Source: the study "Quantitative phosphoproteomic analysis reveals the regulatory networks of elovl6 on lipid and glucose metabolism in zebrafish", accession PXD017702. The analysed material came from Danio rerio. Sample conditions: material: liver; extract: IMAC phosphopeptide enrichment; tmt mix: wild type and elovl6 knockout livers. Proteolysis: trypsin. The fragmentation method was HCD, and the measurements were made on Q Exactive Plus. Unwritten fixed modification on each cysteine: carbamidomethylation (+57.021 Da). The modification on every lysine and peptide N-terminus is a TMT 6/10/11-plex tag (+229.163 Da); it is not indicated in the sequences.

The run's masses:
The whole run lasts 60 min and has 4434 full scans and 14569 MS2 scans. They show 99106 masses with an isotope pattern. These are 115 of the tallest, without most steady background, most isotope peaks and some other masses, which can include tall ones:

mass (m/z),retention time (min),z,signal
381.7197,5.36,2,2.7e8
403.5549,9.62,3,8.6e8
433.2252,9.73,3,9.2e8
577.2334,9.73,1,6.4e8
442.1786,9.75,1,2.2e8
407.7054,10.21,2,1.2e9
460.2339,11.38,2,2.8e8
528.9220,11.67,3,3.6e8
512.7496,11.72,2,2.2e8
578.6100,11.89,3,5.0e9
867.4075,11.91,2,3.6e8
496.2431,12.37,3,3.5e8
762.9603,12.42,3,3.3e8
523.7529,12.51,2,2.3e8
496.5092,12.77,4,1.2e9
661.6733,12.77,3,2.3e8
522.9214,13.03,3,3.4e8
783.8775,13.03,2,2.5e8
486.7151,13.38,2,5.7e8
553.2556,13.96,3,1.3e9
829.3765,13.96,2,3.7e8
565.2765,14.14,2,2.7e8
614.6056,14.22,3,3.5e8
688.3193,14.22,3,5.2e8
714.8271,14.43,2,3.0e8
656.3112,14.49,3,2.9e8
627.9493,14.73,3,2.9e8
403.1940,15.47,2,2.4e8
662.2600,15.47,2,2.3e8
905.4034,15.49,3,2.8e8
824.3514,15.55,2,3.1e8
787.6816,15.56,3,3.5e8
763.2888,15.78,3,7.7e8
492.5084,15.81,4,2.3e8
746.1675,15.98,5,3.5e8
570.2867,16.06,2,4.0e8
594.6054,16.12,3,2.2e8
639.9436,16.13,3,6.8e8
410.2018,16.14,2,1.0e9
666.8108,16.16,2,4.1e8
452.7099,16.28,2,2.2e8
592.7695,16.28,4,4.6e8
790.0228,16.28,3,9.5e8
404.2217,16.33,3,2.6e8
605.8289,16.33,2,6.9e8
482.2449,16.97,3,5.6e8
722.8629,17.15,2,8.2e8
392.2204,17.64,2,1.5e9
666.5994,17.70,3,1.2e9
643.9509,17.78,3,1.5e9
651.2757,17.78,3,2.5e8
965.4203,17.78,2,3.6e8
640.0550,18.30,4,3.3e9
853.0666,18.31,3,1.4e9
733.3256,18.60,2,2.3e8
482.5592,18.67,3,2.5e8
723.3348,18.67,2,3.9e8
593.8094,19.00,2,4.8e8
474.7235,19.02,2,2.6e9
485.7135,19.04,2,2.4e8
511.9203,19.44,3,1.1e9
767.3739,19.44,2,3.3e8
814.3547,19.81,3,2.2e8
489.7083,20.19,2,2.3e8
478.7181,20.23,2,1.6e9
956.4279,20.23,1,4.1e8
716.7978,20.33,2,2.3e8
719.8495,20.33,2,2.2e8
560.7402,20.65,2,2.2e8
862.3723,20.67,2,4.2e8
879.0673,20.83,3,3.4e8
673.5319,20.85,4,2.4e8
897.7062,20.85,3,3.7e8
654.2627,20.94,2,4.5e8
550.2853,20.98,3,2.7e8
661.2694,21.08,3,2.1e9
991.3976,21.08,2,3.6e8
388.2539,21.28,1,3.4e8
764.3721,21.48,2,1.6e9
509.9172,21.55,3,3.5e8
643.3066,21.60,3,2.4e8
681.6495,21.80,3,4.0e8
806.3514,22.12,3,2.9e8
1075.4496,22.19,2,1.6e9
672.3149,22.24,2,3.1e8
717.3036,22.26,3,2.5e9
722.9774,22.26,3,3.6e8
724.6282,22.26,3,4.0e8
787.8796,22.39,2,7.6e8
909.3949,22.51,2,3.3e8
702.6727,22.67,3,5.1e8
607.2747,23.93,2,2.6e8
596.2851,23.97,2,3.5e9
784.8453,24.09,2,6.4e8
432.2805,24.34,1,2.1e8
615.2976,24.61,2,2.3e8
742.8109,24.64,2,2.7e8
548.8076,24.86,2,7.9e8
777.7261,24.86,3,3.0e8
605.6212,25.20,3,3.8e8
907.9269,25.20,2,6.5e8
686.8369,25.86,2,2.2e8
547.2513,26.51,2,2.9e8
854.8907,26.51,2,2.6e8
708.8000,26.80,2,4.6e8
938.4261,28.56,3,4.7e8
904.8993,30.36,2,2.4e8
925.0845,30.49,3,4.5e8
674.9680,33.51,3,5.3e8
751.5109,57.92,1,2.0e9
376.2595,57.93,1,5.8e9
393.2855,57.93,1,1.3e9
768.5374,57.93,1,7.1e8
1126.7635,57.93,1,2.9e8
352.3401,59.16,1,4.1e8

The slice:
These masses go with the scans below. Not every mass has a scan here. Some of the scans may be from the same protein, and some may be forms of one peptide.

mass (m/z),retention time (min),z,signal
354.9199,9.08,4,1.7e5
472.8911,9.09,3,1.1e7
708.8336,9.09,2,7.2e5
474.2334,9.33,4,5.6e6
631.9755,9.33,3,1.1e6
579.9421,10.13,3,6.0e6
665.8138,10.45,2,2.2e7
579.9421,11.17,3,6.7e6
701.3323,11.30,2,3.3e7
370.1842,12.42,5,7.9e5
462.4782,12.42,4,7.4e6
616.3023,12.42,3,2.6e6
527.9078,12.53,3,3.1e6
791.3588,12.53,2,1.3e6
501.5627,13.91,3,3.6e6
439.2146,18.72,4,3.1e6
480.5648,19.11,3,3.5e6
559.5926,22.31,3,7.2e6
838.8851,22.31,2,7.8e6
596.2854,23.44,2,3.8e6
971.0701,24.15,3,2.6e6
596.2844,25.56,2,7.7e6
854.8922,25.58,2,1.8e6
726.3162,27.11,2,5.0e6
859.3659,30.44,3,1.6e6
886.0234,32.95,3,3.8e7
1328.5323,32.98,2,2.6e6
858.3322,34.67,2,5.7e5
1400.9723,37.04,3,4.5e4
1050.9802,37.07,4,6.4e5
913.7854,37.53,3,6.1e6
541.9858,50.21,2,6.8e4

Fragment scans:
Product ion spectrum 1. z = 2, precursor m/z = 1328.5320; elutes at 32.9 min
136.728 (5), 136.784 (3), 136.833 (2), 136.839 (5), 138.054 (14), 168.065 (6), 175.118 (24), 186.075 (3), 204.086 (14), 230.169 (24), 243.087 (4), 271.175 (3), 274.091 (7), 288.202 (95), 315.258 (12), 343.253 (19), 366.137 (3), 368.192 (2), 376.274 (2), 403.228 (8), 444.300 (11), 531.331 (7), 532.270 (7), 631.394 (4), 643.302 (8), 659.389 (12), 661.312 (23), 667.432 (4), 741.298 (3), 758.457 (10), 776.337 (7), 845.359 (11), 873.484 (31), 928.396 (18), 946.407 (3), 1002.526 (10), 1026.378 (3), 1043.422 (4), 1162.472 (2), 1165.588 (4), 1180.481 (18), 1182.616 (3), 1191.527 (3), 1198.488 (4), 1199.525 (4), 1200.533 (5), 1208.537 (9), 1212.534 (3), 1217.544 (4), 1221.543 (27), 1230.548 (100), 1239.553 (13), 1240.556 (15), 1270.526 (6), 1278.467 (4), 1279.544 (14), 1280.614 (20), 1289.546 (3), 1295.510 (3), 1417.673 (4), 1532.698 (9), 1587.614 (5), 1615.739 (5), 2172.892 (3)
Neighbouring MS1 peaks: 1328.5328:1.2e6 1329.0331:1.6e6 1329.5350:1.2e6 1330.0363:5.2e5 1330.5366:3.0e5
Likeliest peptide: ITSQVDEYDHDT[+79.9663]S[+79.9663]DEEDIR (very strong, 99%)
Peak identities:
175.118	y1
230.169	intact tag
271.175	y2-NH3
288.202	y2
315.258	a1
343.253	b1
403.228	y3
444.300	b2
531.331	b3
532.270	y4
631.394	a4
643.302	y5-H2O
659.389	b4
661.312	y5
758.457	b5
776.337	y6
845.359	y7-H3PO4
873.484	b6
1002.526	b7
1026.378	y8-H3PO4
1165.588	b8
1278.467	y10-H3PO4
1279.544	precursor-H3PO4^2+
1280.614	b9
1417.673	b10
1532.698	b11
1615.739	b12-H3PO4

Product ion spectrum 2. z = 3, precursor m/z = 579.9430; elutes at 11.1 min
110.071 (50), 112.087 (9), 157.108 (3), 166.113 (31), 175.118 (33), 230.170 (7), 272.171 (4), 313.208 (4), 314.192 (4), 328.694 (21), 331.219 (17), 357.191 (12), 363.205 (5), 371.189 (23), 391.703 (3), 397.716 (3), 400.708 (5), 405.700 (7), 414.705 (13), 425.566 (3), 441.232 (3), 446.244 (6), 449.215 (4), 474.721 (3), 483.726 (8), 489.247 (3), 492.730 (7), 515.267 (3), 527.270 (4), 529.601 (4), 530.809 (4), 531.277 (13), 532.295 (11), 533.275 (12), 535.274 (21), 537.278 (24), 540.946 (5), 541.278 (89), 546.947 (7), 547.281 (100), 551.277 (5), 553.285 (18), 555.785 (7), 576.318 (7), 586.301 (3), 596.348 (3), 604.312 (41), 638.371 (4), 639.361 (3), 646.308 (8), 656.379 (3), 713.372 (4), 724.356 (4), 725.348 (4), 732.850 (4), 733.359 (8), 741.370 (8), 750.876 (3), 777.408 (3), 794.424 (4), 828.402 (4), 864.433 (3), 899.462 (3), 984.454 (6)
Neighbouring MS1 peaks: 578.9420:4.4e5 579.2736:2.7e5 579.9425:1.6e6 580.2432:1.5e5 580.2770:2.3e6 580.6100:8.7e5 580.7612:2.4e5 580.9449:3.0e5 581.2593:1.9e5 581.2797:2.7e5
Likeliest peptide: SESAHSSS[+79.9663]PIDRR (strong, 95%)
Peak identities:
110.071	H immonium
112.087	R-NH3 immonium
157.108	y1-H2O
166.113	y2^2+
175.118	y1
230.170	intact tag
313.208	y2-H2O
314.192	y2-NH3
328.694	y5^2+
331.219	y2
363.205	y6-H3PO4^2+
371.189	b5^2+
405.700	b6-H2O^2+
414.705	b6^2+
446.244	b2
449.215	b7-H2O^2+
492.730	b8-H3PO4^2+
515.267	b3-H2O
533.275	b3
547.281	precursor-H3PO4^3+
576.318	a4
586.301	b4-H2O
604.312	b4
638.371	y5-H2O
639.361	y5-NH3
656.379	y5
713.372	a5
733.359	b12-H3PO4^2+
741.370	b5
828.402	b6
899.462	y8-H3PO4
984.454	b8-H3PO4

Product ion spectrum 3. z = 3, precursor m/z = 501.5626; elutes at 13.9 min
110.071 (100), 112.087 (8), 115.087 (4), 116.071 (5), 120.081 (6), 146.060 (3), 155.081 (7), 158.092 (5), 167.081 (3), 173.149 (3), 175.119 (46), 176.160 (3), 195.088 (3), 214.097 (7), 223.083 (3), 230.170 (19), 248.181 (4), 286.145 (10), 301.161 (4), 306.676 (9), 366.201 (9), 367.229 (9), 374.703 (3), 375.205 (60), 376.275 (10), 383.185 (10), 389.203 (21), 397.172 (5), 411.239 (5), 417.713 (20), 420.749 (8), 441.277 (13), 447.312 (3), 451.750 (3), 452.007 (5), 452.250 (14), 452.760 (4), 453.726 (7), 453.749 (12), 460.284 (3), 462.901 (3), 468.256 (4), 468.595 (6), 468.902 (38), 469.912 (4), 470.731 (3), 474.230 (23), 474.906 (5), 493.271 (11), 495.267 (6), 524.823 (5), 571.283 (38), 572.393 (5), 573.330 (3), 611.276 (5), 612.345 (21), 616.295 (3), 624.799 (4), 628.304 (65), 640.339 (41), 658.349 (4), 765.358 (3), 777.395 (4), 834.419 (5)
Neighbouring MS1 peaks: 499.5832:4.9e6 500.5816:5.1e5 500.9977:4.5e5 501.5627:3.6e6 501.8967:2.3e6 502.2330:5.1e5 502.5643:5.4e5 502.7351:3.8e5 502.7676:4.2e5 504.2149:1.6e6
Likeliest peptide: HGS[+79.9663]FHGPPSDR (very strong, 99%)
Peak identities:
110.071	H immonium
112.087	R-NH3 immonium
120.081	F immonium
155.081	int(GP)
158.092	y1-NH3
175.119	y1
195.088	int(HG)
230.170	intact tag
286.145	y5^2+
367.229	b1
383.185	y7^2+
389.203	b5-H3PO4^2+
397.172	int(PPSD)
417.713	b6-H3PO4^2+
468.902	precursor-H3PO4^3+
474.230	y4
493.271	b3-H3PO4
571.283	y5
611.276	y6-NH3
628.304	y6
640.339	b4-H3PO4
765.358	y7
777.395	b5-H3PO4
834.419	b6-H3PO4

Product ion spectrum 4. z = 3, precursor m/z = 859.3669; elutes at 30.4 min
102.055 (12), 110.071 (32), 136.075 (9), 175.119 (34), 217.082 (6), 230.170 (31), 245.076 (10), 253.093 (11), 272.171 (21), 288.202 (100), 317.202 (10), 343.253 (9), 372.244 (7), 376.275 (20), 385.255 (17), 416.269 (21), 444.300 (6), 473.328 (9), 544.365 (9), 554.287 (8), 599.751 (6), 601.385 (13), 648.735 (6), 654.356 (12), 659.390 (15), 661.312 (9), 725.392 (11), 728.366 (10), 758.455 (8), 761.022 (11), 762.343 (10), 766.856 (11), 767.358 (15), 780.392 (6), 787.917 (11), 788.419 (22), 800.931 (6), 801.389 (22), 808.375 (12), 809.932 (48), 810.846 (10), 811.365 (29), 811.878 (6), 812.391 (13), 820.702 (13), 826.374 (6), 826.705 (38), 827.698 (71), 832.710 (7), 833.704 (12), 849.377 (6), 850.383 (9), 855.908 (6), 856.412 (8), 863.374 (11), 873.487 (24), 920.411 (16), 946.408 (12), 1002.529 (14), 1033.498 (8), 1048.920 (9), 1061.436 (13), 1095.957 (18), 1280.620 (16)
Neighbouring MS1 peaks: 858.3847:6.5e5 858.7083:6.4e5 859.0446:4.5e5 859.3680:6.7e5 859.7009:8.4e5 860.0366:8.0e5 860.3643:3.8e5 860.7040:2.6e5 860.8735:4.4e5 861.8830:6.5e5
Compared with scan 1, the neutral mass is about 79.97 Da lighter. The peaks in common include that scan's b4, b5, b6, b7, b9, y1, y2 and y5.
Likeliest peptide: ITSQVDEYDHDT[+79.9663]SDEEDIR (strong, 95%)
Peak identities:
102.055	E immonium
110.071	H immonium
136.075	Y immonium
175.119	y1
230.170	intact tag
288.202	y2
343.253	b1
444.300	b2
599.751	y10-H3PO4^2+
648.735	y10^2+
659.390	b4
661.312	y5
758.455	b5
766.856	b11^2+
767.358	b11^2+ 13C
808.375	b12-H3PO4^2+
826.705	precursor-H3PO4^3+
863.374	y7
873.487	b6
946.408	y8-H3PO4
1002.529	b7
1061.436	y9-H3PO4
1095.957	b17-H3PO4^2+
1280.620	b9

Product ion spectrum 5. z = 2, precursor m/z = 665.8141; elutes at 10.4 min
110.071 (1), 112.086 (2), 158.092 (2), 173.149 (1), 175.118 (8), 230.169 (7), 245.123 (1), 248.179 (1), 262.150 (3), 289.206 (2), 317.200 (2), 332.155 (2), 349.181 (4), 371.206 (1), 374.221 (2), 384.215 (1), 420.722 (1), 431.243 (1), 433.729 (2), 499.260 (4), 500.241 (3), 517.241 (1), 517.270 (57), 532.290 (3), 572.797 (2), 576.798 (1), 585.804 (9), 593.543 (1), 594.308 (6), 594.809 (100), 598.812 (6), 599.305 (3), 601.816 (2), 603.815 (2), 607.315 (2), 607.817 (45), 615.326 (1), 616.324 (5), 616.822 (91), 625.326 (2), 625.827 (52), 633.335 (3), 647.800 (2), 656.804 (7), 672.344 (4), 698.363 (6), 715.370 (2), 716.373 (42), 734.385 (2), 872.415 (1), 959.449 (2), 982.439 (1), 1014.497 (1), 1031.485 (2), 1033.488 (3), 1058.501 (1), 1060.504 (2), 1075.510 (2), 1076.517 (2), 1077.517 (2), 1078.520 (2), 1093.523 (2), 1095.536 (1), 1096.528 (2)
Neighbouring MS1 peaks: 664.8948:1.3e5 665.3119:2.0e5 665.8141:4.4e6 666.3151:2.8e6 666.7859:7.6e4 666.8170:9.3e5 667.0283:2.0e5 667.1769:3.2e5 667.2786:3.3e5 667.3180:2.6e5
Likeliest peptide: SGGTTT[+79.9663]PASSR (very strong, 98%)
Peak identities:
112.086	R-NH3 immonium
158.092	y1-NH3
175.118	y1
230.169	intact tag
245.123	y2-NH3
262.150	y2
289.206	a1
317.200	b1
332.155	y3-NH3
349.181	y3
374.221	b2
431.243	b3
499.260	y5-H2O
500.241	y5-NH3
517.270	y5
532.290	b4
615.326	b5-H2O
616.822	precursor-H3PO4^2+
633.335	b5
656.804	precursor-H2O^2+
716.373	b6-H3PO4
982.439	b8

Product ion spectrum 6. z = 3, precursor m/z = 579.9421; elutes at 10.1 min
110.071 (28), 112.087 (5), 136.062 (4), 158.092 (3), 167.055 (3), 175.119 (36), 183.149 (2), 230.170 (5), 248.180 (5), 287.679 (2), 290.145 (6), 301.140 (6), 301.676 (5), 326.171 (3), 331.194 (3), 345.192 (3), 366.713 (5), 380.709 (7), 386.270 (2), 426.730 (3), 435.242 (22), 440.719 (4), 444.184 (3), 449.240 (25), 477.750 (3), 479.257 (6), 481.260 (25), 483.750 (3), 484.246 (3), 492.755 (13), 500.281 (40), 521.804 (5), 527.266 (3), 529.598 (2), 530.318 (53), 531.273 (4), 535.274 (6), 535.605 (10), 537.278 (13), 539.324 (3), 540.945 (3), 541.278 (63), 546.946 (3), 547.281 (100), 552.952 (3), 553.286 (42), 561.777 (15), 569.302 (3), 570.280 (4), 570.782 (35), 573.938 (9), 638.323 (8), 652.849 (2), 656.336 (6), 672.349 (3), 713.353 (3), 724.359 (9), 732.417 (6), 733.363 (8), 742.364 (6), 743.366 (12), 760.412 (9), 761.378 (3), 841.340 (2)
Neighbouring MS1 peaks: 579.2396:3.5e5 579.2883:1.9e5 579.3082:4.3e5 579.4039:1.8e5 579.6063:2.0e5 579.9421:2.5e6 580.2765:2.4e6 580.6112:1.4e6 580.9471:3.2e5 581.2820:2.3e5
Likeliest peptide: RSESAHSSS[+79.9663]PIDR (strong, 85%) or RSESAHSS[+79.9663]SPIDR (very weak, 10%)
These differ only in where the modification sits.
Peak identities for the leading candidate:
110.071	H immonium
112.087	R-NH3 immonium
158.092	y1-NH3
175.119	y1
230.170	intact tag
290.145	y2
301.676	b3^2+
326.171	int(PID)
345.192	b4^2+
380.709	b5^2+
386.270	b1
449.240	b6^2+
483.750	b7-H2O^2+
484.246	b7-NH3^2+
492.755	b7^2+
500.281	y4
527.266	b8-H2O^2+
547.281	precursor-H3PO4^3+
569.302	y5-H3PO4
570.782	b9-H3PO4^2+
573.938	precursor-H2O^3+
656.336	y6-H3PO4
672.349	b4-NH3
732.417	a5
733.363	b12-H3PO4^2+
743.366	y7-H3PO4
760.412	b5
841.340	y7

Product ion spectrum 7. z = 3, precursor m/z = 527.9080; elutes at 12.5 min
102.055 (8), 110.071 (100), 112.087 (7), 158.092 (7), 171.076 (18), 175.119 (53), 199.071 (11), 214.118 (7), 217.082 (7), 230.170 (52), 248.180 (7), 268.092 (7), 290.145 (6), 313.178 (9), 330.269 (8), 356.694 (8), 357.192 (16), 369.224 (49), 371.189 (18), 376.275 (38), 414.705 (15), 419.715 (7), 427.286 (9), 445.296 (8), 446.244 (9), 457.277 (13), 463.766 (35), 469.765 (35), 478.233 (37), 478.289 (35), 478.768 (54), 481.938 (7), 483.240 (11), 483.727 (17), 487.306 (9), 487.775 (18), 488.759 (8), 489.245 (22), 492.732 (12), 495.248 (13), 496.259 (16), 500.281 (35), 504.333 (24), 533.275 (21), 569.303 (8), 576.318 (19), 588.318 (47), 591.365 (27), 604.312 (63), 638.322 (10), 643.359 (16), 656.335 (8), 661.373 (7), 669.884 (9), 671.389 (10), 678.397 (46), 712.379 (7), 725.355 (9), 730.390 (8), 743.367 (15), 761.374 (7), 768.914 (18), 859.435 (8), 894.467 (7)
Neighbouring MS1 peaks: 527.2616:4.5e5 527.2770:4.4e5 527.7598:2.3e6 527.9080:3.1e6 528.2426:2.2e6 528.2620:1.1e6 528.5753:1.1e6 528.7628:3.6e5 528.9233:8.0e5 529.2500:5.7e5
Against scan 6, this peptide measures about 156.10 Da lighter. Recurring here: scan 6's y1, y2 and y4. Moved by the same mass, divided by the ion's charge: that scan's b5 to 604.312 (b4 here), b6^2+ to 371.189 (b5^2+ here), b7^2+ to 414.705 (b6^2+ here).
Likeliest peptide: SESAHSSS[+79.9663]PIDR (strong, 90%) or SESAHSS[+79.9663]SPIDR (very weak, 5%)
These differ only in where the modification sits.
Peak identities for the leading candidate:
102.055	E immonium
110.071	H immonium
112.087	R-NH3 immonium
158.092	y1-NH3
175.119	y1
230.170	intact tag
290.145	y2
371.189	b5^2+
414.705	b6^2+
446.244	b2
492.732	b8-H3PO4^2+
495.248	precursor-H3PO4^3+
500.281	y4
533.275	b3
569.303	y5-H3PO4
576.318	a4
604.312	b4
656.335	y6-H3PO4
743.367	y7-H3PO4

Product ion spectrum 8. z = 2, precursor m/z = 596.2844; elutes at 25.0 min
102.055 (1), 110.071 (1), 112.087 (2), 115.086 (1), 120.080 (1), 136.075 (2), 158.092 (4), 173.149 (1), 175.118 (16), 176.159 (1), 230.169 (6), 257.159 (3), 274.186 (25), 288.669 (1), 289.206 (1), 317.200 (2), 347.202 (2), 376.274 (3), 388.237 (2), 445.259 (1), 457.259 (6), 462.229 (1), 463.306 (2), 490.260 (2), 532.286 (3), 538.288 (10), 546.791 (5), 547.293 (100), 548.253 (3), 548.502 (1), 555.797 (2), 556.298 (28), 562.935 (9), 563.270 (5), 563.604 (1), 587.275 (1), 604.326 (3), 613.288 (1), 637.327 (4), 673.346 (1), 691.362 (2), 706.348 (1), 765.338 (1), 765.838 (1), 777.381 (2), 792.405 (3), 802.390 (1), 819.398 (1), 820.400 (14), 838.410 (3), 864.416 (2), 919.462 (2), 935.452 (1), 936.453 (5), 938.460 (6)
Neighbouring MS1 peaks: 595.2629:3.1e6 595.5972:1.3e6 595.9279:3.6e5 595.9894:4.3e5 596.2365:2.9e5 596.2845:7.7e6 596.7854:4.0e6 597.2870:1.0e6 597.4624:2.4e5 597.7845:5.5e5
Likeliest peptide: SAS[+79.9663]FSEVR (very strong, 99%)
Peak identities:
102.055	E immonium
112.087	R-NH3 immonium
120.080	F immonium
158.092	y1-NH3
175.118	y1
230.169	intact tag
257.159	y2-NH3
274.186	y2
289.206	a1
317.200	b1
388.237	b2
457.259	b3-H3PO4
490.260	y4
547.293	precursor-H3PO4^2+
587.275	precursor-H2O^2+
604.326	b4-H3PO4
637.327	y5
691.362	b5-H3PO4
706.348	y6-H3PO4
777.381	y7-H3PO4
820.400	b6-H3PO4
919.462	b7-H3PO4

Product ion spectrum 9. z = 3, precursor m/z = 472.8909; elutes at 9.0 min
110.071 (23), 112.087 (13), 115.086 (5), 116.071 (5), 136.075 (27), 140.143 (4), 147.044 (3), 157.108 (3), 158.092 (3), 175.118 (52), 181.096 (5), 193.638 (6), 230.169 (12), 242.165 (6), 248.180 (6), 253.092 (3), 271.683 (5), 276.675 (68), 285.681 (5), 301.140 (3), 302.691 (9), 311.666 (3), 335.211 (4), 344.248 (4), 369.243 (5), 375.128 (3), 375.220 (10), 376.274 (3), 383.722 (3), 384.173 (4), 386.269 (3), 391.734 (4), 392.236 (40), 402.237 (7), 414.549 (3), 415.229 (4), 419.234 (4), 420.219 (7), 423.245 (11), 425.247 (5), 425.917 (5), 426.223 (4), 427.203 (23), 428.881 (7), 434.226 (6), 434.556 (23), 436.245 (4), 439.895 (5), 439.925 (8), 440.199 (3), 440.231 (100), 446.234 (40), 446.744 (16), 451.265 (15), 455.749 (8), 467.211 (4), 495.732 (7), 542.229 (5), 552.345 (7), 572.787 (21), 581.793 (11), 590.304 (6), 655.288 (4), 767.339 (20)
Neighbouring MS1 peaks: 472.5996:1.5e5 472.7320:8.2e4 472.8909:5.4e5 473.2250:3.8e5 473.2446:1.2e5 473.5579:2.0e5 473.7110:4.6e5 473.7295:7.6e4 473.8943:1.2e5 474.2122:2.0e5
Likeliest peptide: RPS[+79.9663]PQDHDR (very strong, 99%)
Peak identities:
110.071	H immonium
112.087	R-NH3 immonium
157.108	y1-H2O
158.092	y1-NH3
175.118	y1
193.638	b1^2+
230.169	intact tag
242.165	b2^2+
253.092	int(DH)
276.675	b3-H3PO4^2+
384.173	y6^2+
386.269	b1
427.203	y3
440.231	precursor-H3PO4^3+
446.744	b6-H3PO4^2+
467.211	precursor-NH3^3+
495.732	b6^2+
542.229	y4
552.345	b3-H3PO4
572.787	b8-H3PO4^2+
767.339	y6

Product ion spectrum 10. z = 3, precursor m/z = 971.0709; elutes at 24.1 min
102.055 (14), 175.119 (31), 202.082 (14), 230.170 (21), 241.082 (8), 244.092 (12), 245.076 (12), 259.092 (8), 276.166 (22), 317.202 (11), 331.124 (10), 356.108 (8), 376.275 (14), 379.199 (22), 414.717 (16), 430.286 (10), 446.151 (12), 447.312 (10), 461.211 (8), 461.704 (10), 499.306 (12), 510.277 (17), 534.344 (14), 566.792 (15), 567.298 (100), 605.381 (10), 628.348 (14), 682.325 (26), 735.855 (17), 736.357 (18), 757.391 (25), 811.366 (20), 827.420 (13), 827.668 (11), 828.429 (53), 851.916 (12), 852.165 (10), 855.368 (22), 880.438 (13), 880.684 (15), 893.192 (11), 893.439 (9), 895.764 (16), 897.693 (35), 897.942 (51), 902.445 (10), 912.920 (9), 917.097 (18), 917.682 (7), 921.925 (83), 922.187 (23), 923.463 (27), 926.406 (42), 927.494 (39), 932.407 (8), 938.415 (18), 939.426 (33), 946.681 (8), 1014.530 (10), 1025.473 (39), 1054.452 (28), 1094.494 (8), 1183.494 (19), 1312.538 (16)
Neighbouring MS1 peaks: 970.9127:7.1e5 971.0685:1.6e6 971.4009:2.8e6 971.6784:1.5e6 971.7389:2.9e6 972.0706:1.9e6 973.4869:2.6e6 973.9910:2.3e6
Likeliest peptide: SLS[+79.9663]EEAVSNEDEEEDQEDGPHTR (very strong, 99%)
Peak identities:
102.055	E immonium
175.119	y1
202.082	int(SN)
230.170	intact tag
241.082	int(EE-H2O)
244.092	int(NE)
245.076	int(ED)
259.092	int(EE)
276.166	y2
317.202	b1
331.124	int(SNE)
430.286	b2
446.151	int(SNED)
461.211	y8-H2O^2+
461.704	y8-NH3^2+
499.306	b3-H3PO4
510.277	y4
567.298	y5
628.348	b4-H3PO4
682.325	y6
757.391	b5-H3PO4
811.366	y7
828.429	b6-H3PO4
855.368	b5
926.406	b6
927.494	b7-H3PO4
938.415	precursor-H3PO4^3+
939.426	y8
1014.530	b8-H3PO4
1025.473	b7
1054.452	y9
1094.494	b8-H2O
1183.494	y10
1312.538	y11

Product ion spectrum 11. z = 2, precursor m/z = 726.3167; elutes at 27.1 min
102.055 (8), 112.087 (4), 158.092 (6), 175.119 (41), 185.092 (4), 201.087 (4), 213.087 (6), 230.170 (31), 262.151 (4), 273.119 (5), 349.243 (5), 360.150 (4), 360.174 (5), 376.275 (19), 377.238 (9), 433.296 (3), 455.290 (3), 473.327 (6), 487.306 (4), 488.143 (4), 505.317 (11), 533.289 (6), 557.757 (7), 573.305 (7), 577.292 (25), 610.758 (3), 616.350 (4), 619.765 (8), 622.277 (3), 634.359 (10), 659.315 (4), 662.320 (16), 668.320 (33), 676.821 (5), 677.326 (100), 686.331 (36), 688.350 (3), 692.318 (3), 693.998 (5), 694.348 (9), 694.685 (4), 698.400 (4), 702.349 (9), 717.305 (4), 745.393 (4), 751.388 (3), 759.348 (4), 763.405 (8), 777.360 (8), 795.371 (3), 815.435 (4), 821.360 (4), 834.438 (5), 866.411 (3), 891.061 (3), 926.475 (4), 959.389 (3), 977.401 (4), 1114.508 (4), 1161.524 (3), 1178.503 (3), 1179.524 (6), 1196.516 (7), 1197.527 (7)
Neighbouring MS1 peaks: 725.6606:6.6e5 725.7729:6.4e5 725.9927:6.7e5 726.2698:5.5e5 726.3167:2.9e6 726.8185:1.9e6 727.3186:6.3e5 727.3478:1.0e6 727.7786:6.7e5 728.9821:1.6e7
Likeliest peptide: FSS[+79.9663]EDSLSDR (moderate, 75%) or FS[+79.9663]SEDSLSDR (very weak, 25%)
These differ only in where the modification sits.
Peak identities for the leading candidate:
102.055	E immonium
112.087	R-NH3 immonium
158.092	y1-NH3
175.119	y1
230.170	intact tag
273.119	y2-NH3
349.243	a1
360.150	y3-NH3
377.238	b1
533.289	b3-H3PO4
577.292	y5
677.326	precursor-H3PO4^2+
692.318	y6
717.305	precursor-H2O^2+
777.360	b5-H3PO4
821.360	y7
1179.524	b9-H3PO4

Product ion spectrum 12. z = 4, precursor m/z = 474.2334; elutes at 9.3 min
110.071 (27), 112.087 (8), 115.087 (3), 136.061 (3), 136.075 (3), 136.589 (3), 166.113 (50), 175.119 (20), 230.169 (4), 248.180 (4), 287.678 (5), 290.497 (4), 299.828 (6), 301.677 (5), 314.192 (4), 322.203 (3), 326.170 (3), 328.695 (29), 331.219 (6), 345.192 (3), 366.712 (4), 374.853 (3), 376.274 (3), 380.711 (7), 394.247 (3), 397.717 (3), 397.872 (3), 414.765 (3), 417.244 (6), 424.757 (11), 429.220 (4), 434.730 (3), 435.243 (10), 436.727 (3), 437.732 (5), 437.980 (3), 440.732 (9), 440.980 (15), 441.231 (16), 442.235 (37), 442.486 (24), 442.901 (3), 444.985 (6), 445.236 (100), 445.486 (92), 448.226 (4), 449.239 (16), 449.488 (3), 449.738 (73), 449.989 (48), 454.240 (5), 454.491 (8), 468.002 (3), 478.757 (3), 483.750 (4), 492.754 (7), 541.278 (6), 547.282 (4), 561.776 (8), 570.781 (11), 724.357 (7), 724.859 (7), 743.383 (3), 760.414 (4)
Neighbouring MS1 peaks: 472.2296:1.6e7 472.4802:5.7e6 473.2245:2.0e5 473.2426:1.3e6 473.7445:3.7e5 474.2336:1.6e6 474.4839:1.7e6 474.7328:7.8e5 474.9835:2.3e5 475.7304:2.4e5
Relative to scan 2, this peptide measures about 156.10 Da heavier. Shared peaks include scan 2's y1, y2, y2^2+ and y5^2+. Shifted by that mass, divided by the ion's charge: scan 2's b4 to 760.414 (b5 here), b5^2+ to 449.239 (b6^2+ here), b6^2+ to 492.754 (b7^2+ here).
Likeliest peptide: RSESAHSSS[+79.9663]PIDRR (moderate, 65%) or RSESAHS[+79.9663]SSPIDRR (very weak, 20%) or RSESAHSS[+79.9663]SPIDRR (very weak, 15%)
These differ only in where the modification sits.
Peak identities for the leading candidate:
110.071	H immonium
112.087	R-NH3 immonium
166.113	y2^2+
175.119	y1
230.169	intact tag
299.828	b6^3+
301.677	b3^2+
314.192	y2-NH3
326.170	int(PID)
328.695	y5^2+
331.219	y2
345.192	b4^2+
380.711	b5^2+
429.220	y3-NH3
449.239	b6^2+
449.738	precursor-H3PO4^4+
449.989	precursor-H3PO4^4+ 13C
483.750	b7-H2O^2+
492.754	b7^2+
570.781	b9-H3PO4^2+
743.383	b5-NH3
760.414	b5

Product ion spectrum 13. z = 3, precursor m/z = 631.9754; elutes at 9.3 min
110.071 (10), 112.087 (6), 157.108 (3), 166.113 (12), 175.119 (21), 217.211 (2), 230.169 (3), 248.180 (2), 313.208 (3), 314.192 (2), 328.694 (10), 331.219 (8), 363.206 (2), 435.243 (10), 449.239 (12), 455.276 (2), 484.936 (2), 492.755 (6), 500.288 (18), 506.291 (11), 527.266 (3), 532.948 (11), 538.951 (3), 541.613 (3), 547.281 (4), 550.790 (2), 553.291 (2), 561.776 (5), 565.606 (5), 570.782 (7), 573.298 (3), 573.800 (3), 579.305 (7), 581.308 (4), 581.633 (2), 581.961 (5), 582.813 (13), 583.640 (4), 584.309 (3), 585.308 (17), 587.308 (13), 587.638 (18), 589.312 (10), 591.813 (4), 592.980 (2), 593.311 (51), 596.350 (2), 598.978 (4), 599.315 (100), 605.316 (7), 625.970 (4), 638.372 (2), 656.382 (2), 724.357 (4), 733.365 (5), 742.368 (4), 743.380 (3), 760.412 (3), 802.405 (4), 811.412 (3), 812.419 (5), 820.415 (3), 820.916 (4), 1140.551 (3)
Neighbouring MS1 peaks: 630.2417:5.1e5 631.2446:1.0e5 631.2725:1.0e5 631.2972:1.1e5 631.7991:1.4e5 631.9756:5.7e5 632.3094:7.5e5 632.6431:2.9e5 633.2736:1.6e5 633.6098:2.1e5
Against scan 2, the neutral mass is about 156.10 Da heavier. Recurring here: scan 2's y1, y2, y2^2+, y5 and y5^2+. Moved by the same mass, divided by the ion's charge: that scan's b4 to 760.412 (b5 here), b5^2+ to 449.239 (b6^2+ here), b6^2+ to 492.755 (b7^2+ here).
Likeliest peptide: RSESAHSSS[+79.9663]PIDRR (strong, 90%) or RSESAHSS[+79.9663]SPIDRR (very weak, 5%)
These differ only in where the modification sits.
Peak identities for the leading candidate:
110.071	H immonium
112.087	R-NH3 immonium
157.108	y1-H2O
166.113	y2^2+
175.119	y1
230.169	intact tag
313.208	y2-H2O
314.192	y2-NH3
328.694	y5^2+
331.219	y2
363.206	y6-H3PO4^2+
449.239	b6^2+
492.755	b7^2+
527.266	b8-H2O^2+
570.782	b9-H3PO4^2+
599.315	precursor-H3PO4^3+
625.970	precursor-H2O^3+
638.372	y5-H2O
656.382	y5
733.365	b12-H3PO4^2+
743.380	b5-NH3
760.412	b5
811.412	b13-H3PO4^2+
1140.551	b9-H3PO4

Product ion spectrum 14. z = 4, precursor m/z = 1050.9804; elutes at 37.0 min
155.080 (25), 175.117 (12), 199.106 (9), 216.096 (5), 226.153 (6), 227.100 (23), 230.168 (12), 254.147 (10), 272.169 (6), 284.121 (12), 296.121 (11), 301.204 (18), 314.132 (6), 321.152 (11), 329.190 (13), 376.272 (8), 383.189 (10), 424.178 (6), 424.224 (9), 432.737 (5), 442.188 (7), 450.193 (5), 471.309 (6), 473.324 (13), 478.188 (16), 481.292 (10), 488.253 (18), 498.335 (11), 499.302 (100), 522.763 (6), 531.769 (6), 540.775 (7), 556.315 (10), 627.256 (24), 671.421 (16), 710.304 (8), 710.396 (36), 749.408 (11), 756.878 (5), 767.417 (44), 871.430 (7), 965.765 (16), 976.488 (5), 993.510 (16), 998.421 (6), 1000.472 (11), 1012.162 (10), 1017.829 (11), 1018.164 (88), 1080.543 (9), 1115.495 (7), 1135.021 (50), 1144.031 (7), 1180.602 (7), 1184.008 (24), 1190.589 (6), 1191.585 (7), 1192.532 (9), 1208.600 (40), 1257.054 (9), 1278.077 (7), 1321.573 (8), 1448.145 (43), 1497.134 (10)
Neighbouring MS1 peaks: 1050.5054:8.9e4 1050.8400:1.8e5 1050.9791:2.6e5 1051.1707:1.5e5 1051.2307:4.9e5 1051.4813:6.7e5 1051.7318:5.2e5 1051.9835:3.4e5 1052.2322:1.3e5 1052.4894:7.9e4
Likeliest peptide: APTPNGPESQPGVEEDPAEKEEGS[+79.9663]DDEWEQVGPR (very strong, 99%)
Peak identities:
155.080	int(GP)
175.117	y1
199.106	int(PT)
216.096	int(SQ)
227.100	int(PE)
230.168	intact tag
254.147	int(PGV)
272.169	y2
284.121	int(GPE)
296.121	int(PES-H2O)
301.204	b1
314.132	int(PES)
329.190	y3
383.189	int(PGVE)
442.188	int(PESQ)
471.309	a3
481.292	b3-H2O
499.302	b3
556.315	y5
627.256	int(PGVEED)
710.396	b5
749.408	b6-H2O
767.417	b6
871.430	y7
976.488	b8-NH3
993.510	b8
998.421	y24^3+
1000.472	y8
1080.543	b9
1115.495	y9
1135.021	y18-H3PO4^2+
1180.602	a10
1184.008	y18^2+
1190.589	b10-H2O
1191.585	b10-H2O 13C
1192.532	y19-H3PO4^2+
1208.600	b10
1257.054	y20-H3PO4^2+
1321.573	y21-H3PO4^2+
1448.145	y24-H3PO4^2+
1497.134	y24^2+

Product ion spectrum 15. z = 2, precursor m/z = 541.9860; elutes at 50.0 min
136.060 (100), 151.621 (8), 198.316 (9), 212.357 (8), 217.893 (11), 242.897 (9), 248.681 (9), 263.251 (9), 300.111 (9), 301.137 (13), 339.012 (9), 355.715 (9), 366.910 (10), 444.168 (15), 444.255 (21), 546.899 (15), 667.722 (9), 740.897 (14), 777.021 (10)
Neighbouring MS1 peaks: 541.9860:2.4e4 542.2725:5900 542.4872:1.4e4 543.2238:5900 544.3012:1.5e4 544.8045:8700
Likeliest peptide: unidentified

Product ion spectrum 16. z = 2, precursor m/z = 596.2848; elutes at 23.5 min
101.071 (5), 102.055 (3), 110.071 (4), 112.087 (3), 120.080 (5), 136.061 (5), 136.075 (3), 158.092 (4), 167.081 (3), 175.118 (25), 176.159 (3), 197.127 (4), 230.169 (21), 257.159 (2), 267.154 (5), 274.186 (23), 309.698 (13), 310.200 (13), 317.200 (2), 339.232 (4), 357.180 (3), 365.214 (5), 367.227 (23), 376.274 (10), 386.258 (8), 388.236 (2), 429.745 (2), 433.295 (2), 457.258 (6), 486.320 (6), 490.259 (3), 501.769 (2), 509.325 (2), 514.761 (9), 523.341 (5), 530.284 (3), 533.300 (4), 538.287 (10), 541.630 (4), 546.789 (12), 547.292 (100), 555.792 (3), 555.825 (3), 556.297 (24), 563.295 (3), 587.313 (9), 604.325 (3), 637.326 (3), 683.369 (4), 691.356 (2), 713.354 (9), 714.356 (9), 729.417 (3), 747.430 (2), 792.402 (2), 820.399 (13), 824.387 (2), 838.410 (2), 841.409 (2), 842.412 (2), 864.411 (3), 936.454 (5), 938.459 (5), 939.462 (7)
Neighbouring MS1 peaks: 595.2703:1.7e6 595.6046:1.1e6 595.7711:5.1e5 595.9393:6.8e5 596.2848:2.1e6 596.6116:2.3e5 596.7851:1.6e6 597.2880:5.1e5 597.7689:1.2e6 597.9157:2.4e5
Same precursor as scan 8, but 2 min earlier. The peaks in common include that scan's b1, b2, y1, y2, y4 and y5.
Likeliest peptide: SAS[+79.9663]FSEVR (very strong, 99%)
Peak identities:
102.055	E immonium
112.087	R-NH3 immonium
120.080	F immonium
158.092	y1-NH3
175.118	y1
230.169	intact tag
257.159	y2-NH3
274.186	y2
317.200	b1
388.236	b2
457.258	b3-H3PO4
490.259	y4
547.292	precursor-H3PO4^2+
604.325	b4-H3PO4
637.326	y5
691.356	b5-H3PO4
820.399	b6-H3PO4

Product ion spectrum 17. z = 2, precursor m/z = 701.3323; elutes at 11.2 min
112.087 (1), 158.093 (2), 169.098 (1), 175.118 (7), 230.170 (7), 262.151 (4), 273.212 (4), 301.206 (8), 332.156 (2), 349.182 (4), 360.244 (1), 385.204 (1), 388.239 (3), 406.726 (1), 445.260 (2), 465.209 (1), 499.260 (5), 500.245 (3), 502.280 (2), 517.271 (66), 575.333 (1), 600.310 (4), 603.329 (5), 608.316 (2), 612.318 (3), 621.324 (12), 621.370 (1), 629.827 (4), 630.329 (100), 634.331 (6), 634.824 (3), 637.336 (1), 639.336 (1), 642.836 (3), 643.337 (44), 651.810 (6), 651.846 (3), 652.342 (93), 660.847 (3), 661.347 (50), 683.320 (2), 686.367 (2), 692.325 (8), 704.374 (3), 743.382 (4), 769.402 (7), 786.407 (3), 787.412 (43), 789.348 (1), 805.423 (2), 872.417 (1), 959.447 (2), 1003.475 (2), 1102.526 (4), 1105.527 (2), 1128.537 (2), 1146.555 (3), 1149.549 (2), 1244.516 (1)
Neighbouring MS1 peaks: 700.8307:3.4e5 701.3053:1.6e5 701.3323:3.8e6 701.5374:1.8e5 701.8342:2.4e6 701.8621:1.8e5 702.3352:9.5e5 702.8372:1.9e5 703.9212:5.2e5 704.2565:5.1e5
Against scan 5, this peptide measures about 71.04 Da heavier. Recurring here: that scan's y1, y2, y3 and y5. Moved by the same mass: that scan's b1 to 388.239 (b2 here), b2 to 445.260 (b3 here), b3 to 502.280 (b4 here), b4 to 603.329 (b5 here), b5 to 704.374 (b6 here).
Likeliest peptide: ASGGTTT[+79.9663]PASSR (very strong, 99%)
Peak identities:
112.087	R-NH3 immonium
158.093	y1-NH3
169.098	int(PA)
175.118	y1
230.170	intact tag
262.151	y2
273.212	a1
301.206	b1
332.156	y3-NH3
349.182	y3
360.244	a2
388.239	b2
445.260	b3
499.260	y5-H2O
500.245	y5-NH3
502.280	b4
517.271	y5
575.333	a5
600.310	y6-H3PO4
603.329	b5
652.342	precursor-H3PO4^2+
686.367	b6-H2O
692.325	precursor-H2O^2+
704.374	b6
787.412	b7-H3PO4
1003.475	y11-H3PO4

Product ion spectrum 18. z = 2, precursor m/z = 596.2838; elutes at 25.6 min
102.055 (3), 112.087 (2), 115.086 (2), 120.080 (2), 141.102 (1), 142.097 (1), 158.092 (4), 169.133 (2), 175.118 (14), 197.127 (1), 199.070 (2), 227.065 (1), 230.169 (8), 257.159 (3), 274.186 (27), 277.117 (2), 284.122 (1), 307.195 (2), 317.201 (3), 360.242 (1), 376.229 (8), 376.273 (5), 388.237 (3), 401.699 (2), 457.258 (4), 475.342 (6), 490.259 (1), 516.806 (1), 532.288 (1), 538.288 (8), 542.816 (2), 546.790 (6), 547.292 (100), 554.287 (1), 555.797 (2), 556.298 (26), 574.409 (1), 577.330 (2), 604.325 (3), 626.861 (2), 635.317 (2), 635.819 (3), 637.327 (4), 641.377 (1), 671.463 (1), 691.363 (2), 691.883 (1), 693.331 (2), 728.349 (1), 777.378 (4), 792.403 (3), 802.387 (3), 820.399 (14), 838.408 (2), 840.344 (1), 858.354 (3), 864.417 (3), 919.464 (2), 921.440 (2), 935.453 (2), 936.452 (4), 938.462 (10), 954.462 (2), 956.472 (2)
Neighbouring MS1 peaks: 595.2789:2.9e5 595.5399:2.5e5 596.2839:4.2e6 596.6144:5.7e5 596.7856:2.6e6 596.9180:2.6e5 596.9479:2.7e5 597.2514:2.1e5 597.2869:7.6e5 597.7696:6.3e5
The same precursor as scan 8. Recurring here: scan 8's b1, b2, y1, y2, y4 and y5.
Likeliest peptide: SAS[+79.9663]FSEVR (very strong, 98%)
Peak identities:
102.055	E immonium
112.087	R-NH3 immonium
120.080	F immonium
158.092	y1-NH3
175.118	y1
230.169	intact tag
257.159	y2-NH3
274.186	y2
317.201	b1
360.242	a2
388.237	b2
457.258	b3-H3PO4
490.259	y4
547.292	precursor-H3PO4^2+
604.325	b4-H3PO4
637.327	y5
691.363	b5-H3PO4
777.378	y7-H3PO4
820.399	b6-H3PO4
919.464	b7-H3PO4

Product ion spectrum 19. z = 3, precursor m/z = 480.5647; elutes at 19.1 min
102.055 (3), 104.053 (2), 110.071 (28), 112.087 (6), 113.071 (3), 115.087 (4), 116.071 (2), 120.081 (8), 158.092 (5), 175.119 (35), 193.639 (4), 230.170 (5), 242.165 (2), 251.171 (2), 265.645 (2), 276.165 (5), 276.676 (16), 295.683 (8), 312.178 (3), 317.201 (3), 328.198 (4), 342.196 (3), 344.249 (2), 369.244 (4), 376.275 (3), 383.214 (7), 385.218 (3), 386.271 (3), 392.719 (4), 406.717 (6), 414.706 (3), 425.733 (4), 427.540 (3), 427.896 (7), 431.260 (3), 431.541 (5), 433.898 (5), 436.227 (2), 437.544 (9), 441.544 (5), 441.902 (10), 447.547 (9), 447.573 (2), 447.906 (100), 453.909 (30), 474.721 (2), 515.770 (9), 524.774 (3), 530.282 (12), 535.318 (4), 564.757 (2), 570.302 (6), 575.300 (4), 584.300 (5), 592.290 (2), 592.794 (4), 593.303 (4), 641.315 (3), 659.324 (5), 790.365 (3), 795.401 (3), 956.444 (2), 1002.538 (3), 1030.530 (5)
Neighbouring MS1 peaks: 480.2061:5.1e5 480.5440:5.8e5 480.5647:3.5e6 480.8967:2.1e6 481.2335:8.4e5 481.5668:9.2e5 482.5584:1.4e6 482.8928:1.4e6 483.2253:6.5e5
Likeliest peptide: RPS[+79.9663]MEFAHR (very strong, 99%)
Peak identities:
102.055	E immonium
104.053	M immonium
110.071	H immonium
112.087	R-NH3 immonium
120.081	F immonium
158.092	y1-NH3
175.119	y1
193.639	b1^2+
230.170	intact tag
242.165	b2^2+
265.645	y4^2+
276.676	b3-H3PO4^2+
312.178	y2
342.196	b4-H3PO4^2+
383.214	y3
386.271	b1
406.717	b5-H3PO4^2+
447.906	precursor-H3PO4^3+
515.770	b7-H3PO4^2+
530.282	y4
564.757	b7^2+
584.300	b8-H3PO4^2+
641.315	y5-H2O
659.324	y5
790.365	y6
956.444	y8-H3PO4
1030.530	b7-H3PO4

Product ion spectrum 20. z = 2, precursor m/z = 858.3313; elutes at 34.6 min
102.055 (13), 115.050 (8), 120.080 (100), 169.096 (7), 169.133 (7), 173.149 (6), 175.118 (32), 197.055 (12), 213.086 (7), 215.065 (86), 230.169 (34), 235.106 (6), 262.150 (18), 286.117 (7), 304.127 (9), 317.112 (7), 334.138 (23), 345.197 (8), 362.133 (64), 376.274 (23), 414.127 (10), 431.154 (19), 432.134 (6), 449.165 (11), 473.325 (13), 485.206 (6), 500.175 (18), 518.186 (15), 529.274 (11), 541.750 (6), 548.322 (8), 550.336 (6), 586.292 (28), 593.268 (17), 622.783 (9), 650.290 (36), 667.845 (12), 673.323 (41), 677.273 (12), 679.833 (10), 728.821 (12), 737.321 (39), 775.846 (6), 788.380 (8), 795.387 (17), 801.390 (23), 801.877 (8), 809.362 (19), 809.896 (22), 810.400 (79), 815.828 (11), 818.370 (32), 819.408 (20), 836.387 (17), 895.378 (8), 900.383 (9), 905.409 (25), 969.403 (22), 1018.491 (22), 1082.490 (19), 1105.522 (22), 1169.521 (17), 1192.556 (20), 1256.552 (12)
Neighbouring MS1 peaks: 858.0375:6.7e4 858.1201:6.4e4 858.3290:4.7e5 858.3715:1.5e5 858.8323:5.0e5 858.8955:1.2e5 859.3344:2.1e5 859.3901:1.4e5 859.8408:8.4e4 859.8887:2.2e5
Likeliest peptide: unassigned

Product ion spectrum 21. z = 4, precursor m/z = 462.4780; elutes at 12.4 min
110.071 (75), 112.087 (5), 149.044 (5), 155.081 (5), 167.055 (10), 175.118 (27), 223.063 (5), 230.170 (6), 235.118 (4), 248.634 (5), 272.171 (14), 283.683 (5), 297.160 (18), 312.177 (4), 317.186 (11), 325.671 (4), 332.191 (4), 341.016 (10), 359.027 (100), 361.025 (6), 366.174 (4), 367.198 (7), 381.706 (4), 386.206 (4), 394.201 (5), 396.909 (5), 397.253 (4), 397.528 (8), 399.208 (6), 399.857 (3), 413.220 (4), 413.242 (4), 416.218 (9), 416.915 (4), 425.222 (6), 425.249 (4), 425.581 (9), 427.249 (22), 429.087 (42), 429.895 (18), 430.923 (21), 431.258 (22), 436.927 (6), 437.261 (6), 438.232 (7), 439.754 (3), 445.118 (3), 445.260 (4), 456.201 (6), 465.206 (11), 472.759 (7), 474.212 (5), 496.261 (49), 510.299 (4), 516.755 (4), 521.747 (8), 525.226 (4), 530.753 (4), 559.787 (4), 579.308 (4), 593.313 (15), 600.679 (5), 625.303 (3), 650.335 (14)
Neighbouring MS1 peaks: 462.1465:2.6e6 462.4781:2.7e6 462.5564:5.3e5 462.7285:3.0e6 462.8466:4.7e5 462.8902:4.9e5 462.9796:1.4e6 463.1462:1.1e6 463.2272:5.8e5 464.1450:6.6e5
Likeliest peptide: QS[+79.9663]PHTSIHGPPSHR (strong, 85%) or QSPHT[+79.9663]SIHGPPSHR (very weak, 10%) or QSPHTS[+79.9663]IHGPPSHR (very weak, 5%)
These differ only in where the modification sits.
Peak identities for the leading candidate:
110.071	H immonium
112.087	R-NH3 immonium
155.081	int(GP)
175.118	y1
230.170	intact tag
235.118	int(PH)
248.634	y4^2+
297.160	y5^2+
312.177	y2
325.671	y6^2+
381.706	b5-H3PO4^2+
394.201	y7^2+
399.208	y3
399.857	b8^3+
425.222	b6-H3PO4^2+
427.249	b2-H3PO4
465.206	b6-H2O^2+
474.212	b6^2+
496.261	y4
521.747	b7-H2O^2+
525.226	b2
530.753	b7^2+
593.313	y5
650.335	y6

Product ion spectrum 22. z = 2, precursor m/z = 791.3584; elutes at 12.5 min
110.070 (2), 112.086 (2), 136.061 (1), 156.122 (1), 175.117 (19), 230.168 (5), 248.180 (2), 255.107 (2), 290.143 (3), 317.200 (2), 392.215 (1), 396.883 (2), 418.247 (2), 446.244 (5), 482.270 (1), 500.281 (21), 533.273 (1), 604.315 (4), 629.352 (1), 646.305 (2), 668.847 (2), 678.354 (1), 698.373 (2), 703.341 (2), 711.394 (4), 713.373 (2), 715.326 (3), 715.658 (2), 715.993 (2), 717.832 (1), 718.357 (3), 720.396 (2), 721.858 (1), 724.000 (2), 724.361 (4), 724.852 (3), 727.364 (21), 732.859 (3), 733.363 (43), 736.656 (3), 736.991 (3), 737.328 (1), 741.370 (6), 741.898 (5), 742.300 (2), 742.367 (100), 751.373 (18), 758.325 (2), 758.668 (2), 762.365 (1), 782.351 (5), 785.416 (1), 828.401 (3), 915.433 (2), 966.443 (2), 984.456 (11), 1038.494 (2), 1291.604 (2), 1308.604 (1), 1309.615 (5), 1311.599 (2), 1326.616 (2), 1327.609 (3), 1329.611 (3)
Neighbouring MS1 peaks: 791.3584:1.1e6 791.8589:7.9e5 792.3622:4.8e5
Same neutral mass as scan 7, at another charge and at about the same time. The peaks in common include that scan's b2, b3, b4, y1, y2 and y4.
Likeliest peptide: SESAHSSS[+79.9663]PIDR (very strong, 98%)
Peak identities:
110.070	H immonium
112.086	R-NH3 immonium
175.117	y1
230.168	intact tag
290.143	y2
317.200	b1
418.247	a2
446.244	b2
482.270	y4-H2O
500.281	y4
533.273	b3
604.315	b4
713.373	a5
741.370	b5
742.367	precursor-H3PO4^2+
782.351	precursor-H2O^2+
828.401	b6
915.433	b7
984.456	b8-H3PO4
1038.494	y10-H3PO4
1309.615	b11-H3PO4

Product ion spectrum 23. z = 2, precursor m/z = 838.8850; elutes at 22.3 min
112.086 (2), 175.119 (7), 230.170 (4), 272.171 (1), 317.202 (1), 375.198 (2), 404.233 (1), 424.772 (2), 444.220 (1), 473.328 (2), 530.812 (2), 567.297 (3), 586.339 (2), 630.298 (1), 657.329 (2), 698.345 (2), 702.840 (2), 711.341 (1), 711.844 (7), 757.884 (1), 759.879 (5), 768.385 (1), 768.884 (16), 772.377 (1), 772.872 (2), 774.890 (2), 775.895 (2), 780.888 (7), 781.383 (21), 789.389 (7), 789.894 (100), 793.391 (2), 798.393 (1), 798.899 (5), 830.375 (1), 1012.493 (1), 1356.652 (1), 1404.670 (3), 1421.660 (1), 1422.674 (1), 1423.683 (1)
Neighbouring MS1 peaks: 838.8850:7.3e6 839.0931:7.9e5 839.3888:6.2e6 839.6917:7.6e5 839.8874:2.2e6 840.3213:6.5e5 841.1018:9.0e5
Likeliest peptide: SSYPERWS[+79.9663]AER (very strong, 99%)
Peak identities:
112.086	R-NH3 immonium
175.119	y1
230.170	intact tag
317.202	b1
375.198	y3
404.233	b2
444.220	y4-H3PO4
567.297	b3
630.298	y5-H3PO4
702.840	b10-H3PO4^2+
789.894	precursor-H3PO4^2+
793.391	b5
830.375	precursor-NH3^2+
1012.493	y8-H3PO4
1404.670	b10-H3PO4

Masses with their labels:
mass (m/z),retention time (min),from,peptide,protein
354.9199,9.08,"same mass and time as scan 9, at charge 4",RPS[+79.9663]PQDHDR,si:ch211-114c12.2
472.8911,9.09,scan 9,RPS[+79.9663]PQDHDR,si:ch211-114c12.2
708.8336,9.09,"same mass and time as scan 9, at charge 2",RPS[+79.9663]PQDHDR,si:ch211-114c12.2
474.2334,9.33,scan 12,RSESAHSSS[+79.9663]PIDRR (site uncertain),si:ch211-114c12.2
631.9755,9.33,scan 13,RSESAHSSS[+79.9663]PIDRR (site uncertain),si:ch211-114c12.2
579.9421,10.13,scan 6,RSESAHSSS[+79.9663]PIDR (site uncertain),si:ch211-114c12.2
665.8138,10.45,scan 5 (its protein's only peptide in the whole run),SGGTTT[+79.9663]PASSR,aclya (rests on one peptide)
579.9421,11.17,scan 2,SESAHSSS[+79.9663]PIDRR,si:ch211-114c12.2
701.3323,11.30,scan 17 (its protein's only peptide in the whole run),ASGGTTT[+79.9663]PASSR,aclya (rests on one peptide)
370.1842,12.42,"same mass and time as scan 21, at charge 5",QS[+79.9663]PHTSIHGPPSHR (site uncertain),si:ch211-114c12.2
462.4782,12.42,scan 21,QS[+79.9663]PHTSIHGPPSHR (site uncertain),si:ch211-114c12.2
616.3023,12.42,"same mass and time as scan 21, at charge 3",QS[+79.9663]PHTSIHGPPSHR (site uncertain),si:ch211-114c12.2
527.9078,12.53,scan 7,SESAHSSS[+79.9663]PIDR (site uncertain),si:ch211-114c12.2
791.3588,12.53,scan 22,SESAHSSS[+79.9663]PIDR,si:ch211-114c12.2
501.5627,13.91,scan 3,HGS[+79.9663]FHGPPSDR,si:ch211-114c12.2
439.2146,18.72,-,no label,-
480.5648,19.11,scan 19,RPS[+79.9663]MEFAHR,si:ch211-114c12.2
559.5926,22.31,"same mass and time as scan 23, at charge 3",SSYPERWS[+79.9663]AER,si:ch211-114c12.2
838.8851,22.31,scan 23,SSYPERWS[+79.9663]AER,si:ch211-114c12.2
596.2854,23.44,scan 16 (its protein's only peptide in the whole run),SAS[+79.9663]FSEVR,aclya (rests on one peptide)
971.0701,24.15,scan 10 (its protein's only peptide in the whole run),SLS[+79.9663]EEAVSNEDEEEDQEDGPHTR,akap11 (rests on one peptide)
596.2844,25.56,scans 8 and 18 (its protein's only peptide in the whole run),SAS[+79.9663]FSEVR,aclya (rests on one peptide)
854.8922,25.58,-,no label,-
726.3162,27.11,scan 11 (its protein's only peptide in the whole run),FSS[+79.9663]EDSLSDR (site uncertain),mRNA decay activator protein ZFP36 (A5D6V0) (rests on one peptide)
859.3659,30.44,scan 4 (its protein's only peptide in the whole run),ITSQVDEYDHDT[+79.9663]SDEEDIR,bop1 (rests on one peptide)
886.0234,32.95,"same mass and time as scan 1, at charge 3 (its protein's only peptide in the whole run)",ITSQVDEYDHDT[+79.9663]S[+79.9663]DEEDIR,bop1 (rests on one peptide)
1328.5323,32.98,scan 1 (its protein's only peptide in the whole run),ITSQVDEYDHDT[+79.9663]S[+79.9663]DEEDIR,bop1 (rests on one peptide)
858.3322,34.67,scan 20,no label,-
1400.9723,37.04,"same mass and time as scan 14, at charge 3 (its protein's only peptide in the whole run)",APTPNGPESQPGVEEDPAEKEEGS[+79.9663]DDEWEQVGPR,usp10 (rests on one peptide)
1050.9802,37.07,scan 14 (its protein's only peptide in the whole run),APTPNGPESQPGVEEDPAEKEEGS[+79.9663]DDEWEQVGPR,usp10 (rests on one peptide)
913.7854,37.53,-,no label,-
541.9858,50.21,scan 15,no label,-

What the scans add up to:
- Scans 2, 3, 6, 7, 9, 12, 13, 19, 21, 22 and 23: 9 peptides of Hi37 (si:ch211-114c12.2, Q6DRQ1). These scans cover residues 118-131, 148-158, 173-181, 233-243, 258-266 and 445-458 of its 613 residues.
- Scans 5, 8, 16, 17 and 18: 3 peptides of ATP-citrate synthase isoform X1 (aclya, A0AC58ILN4). These scans cover residues 441-460 of its 1092 residues.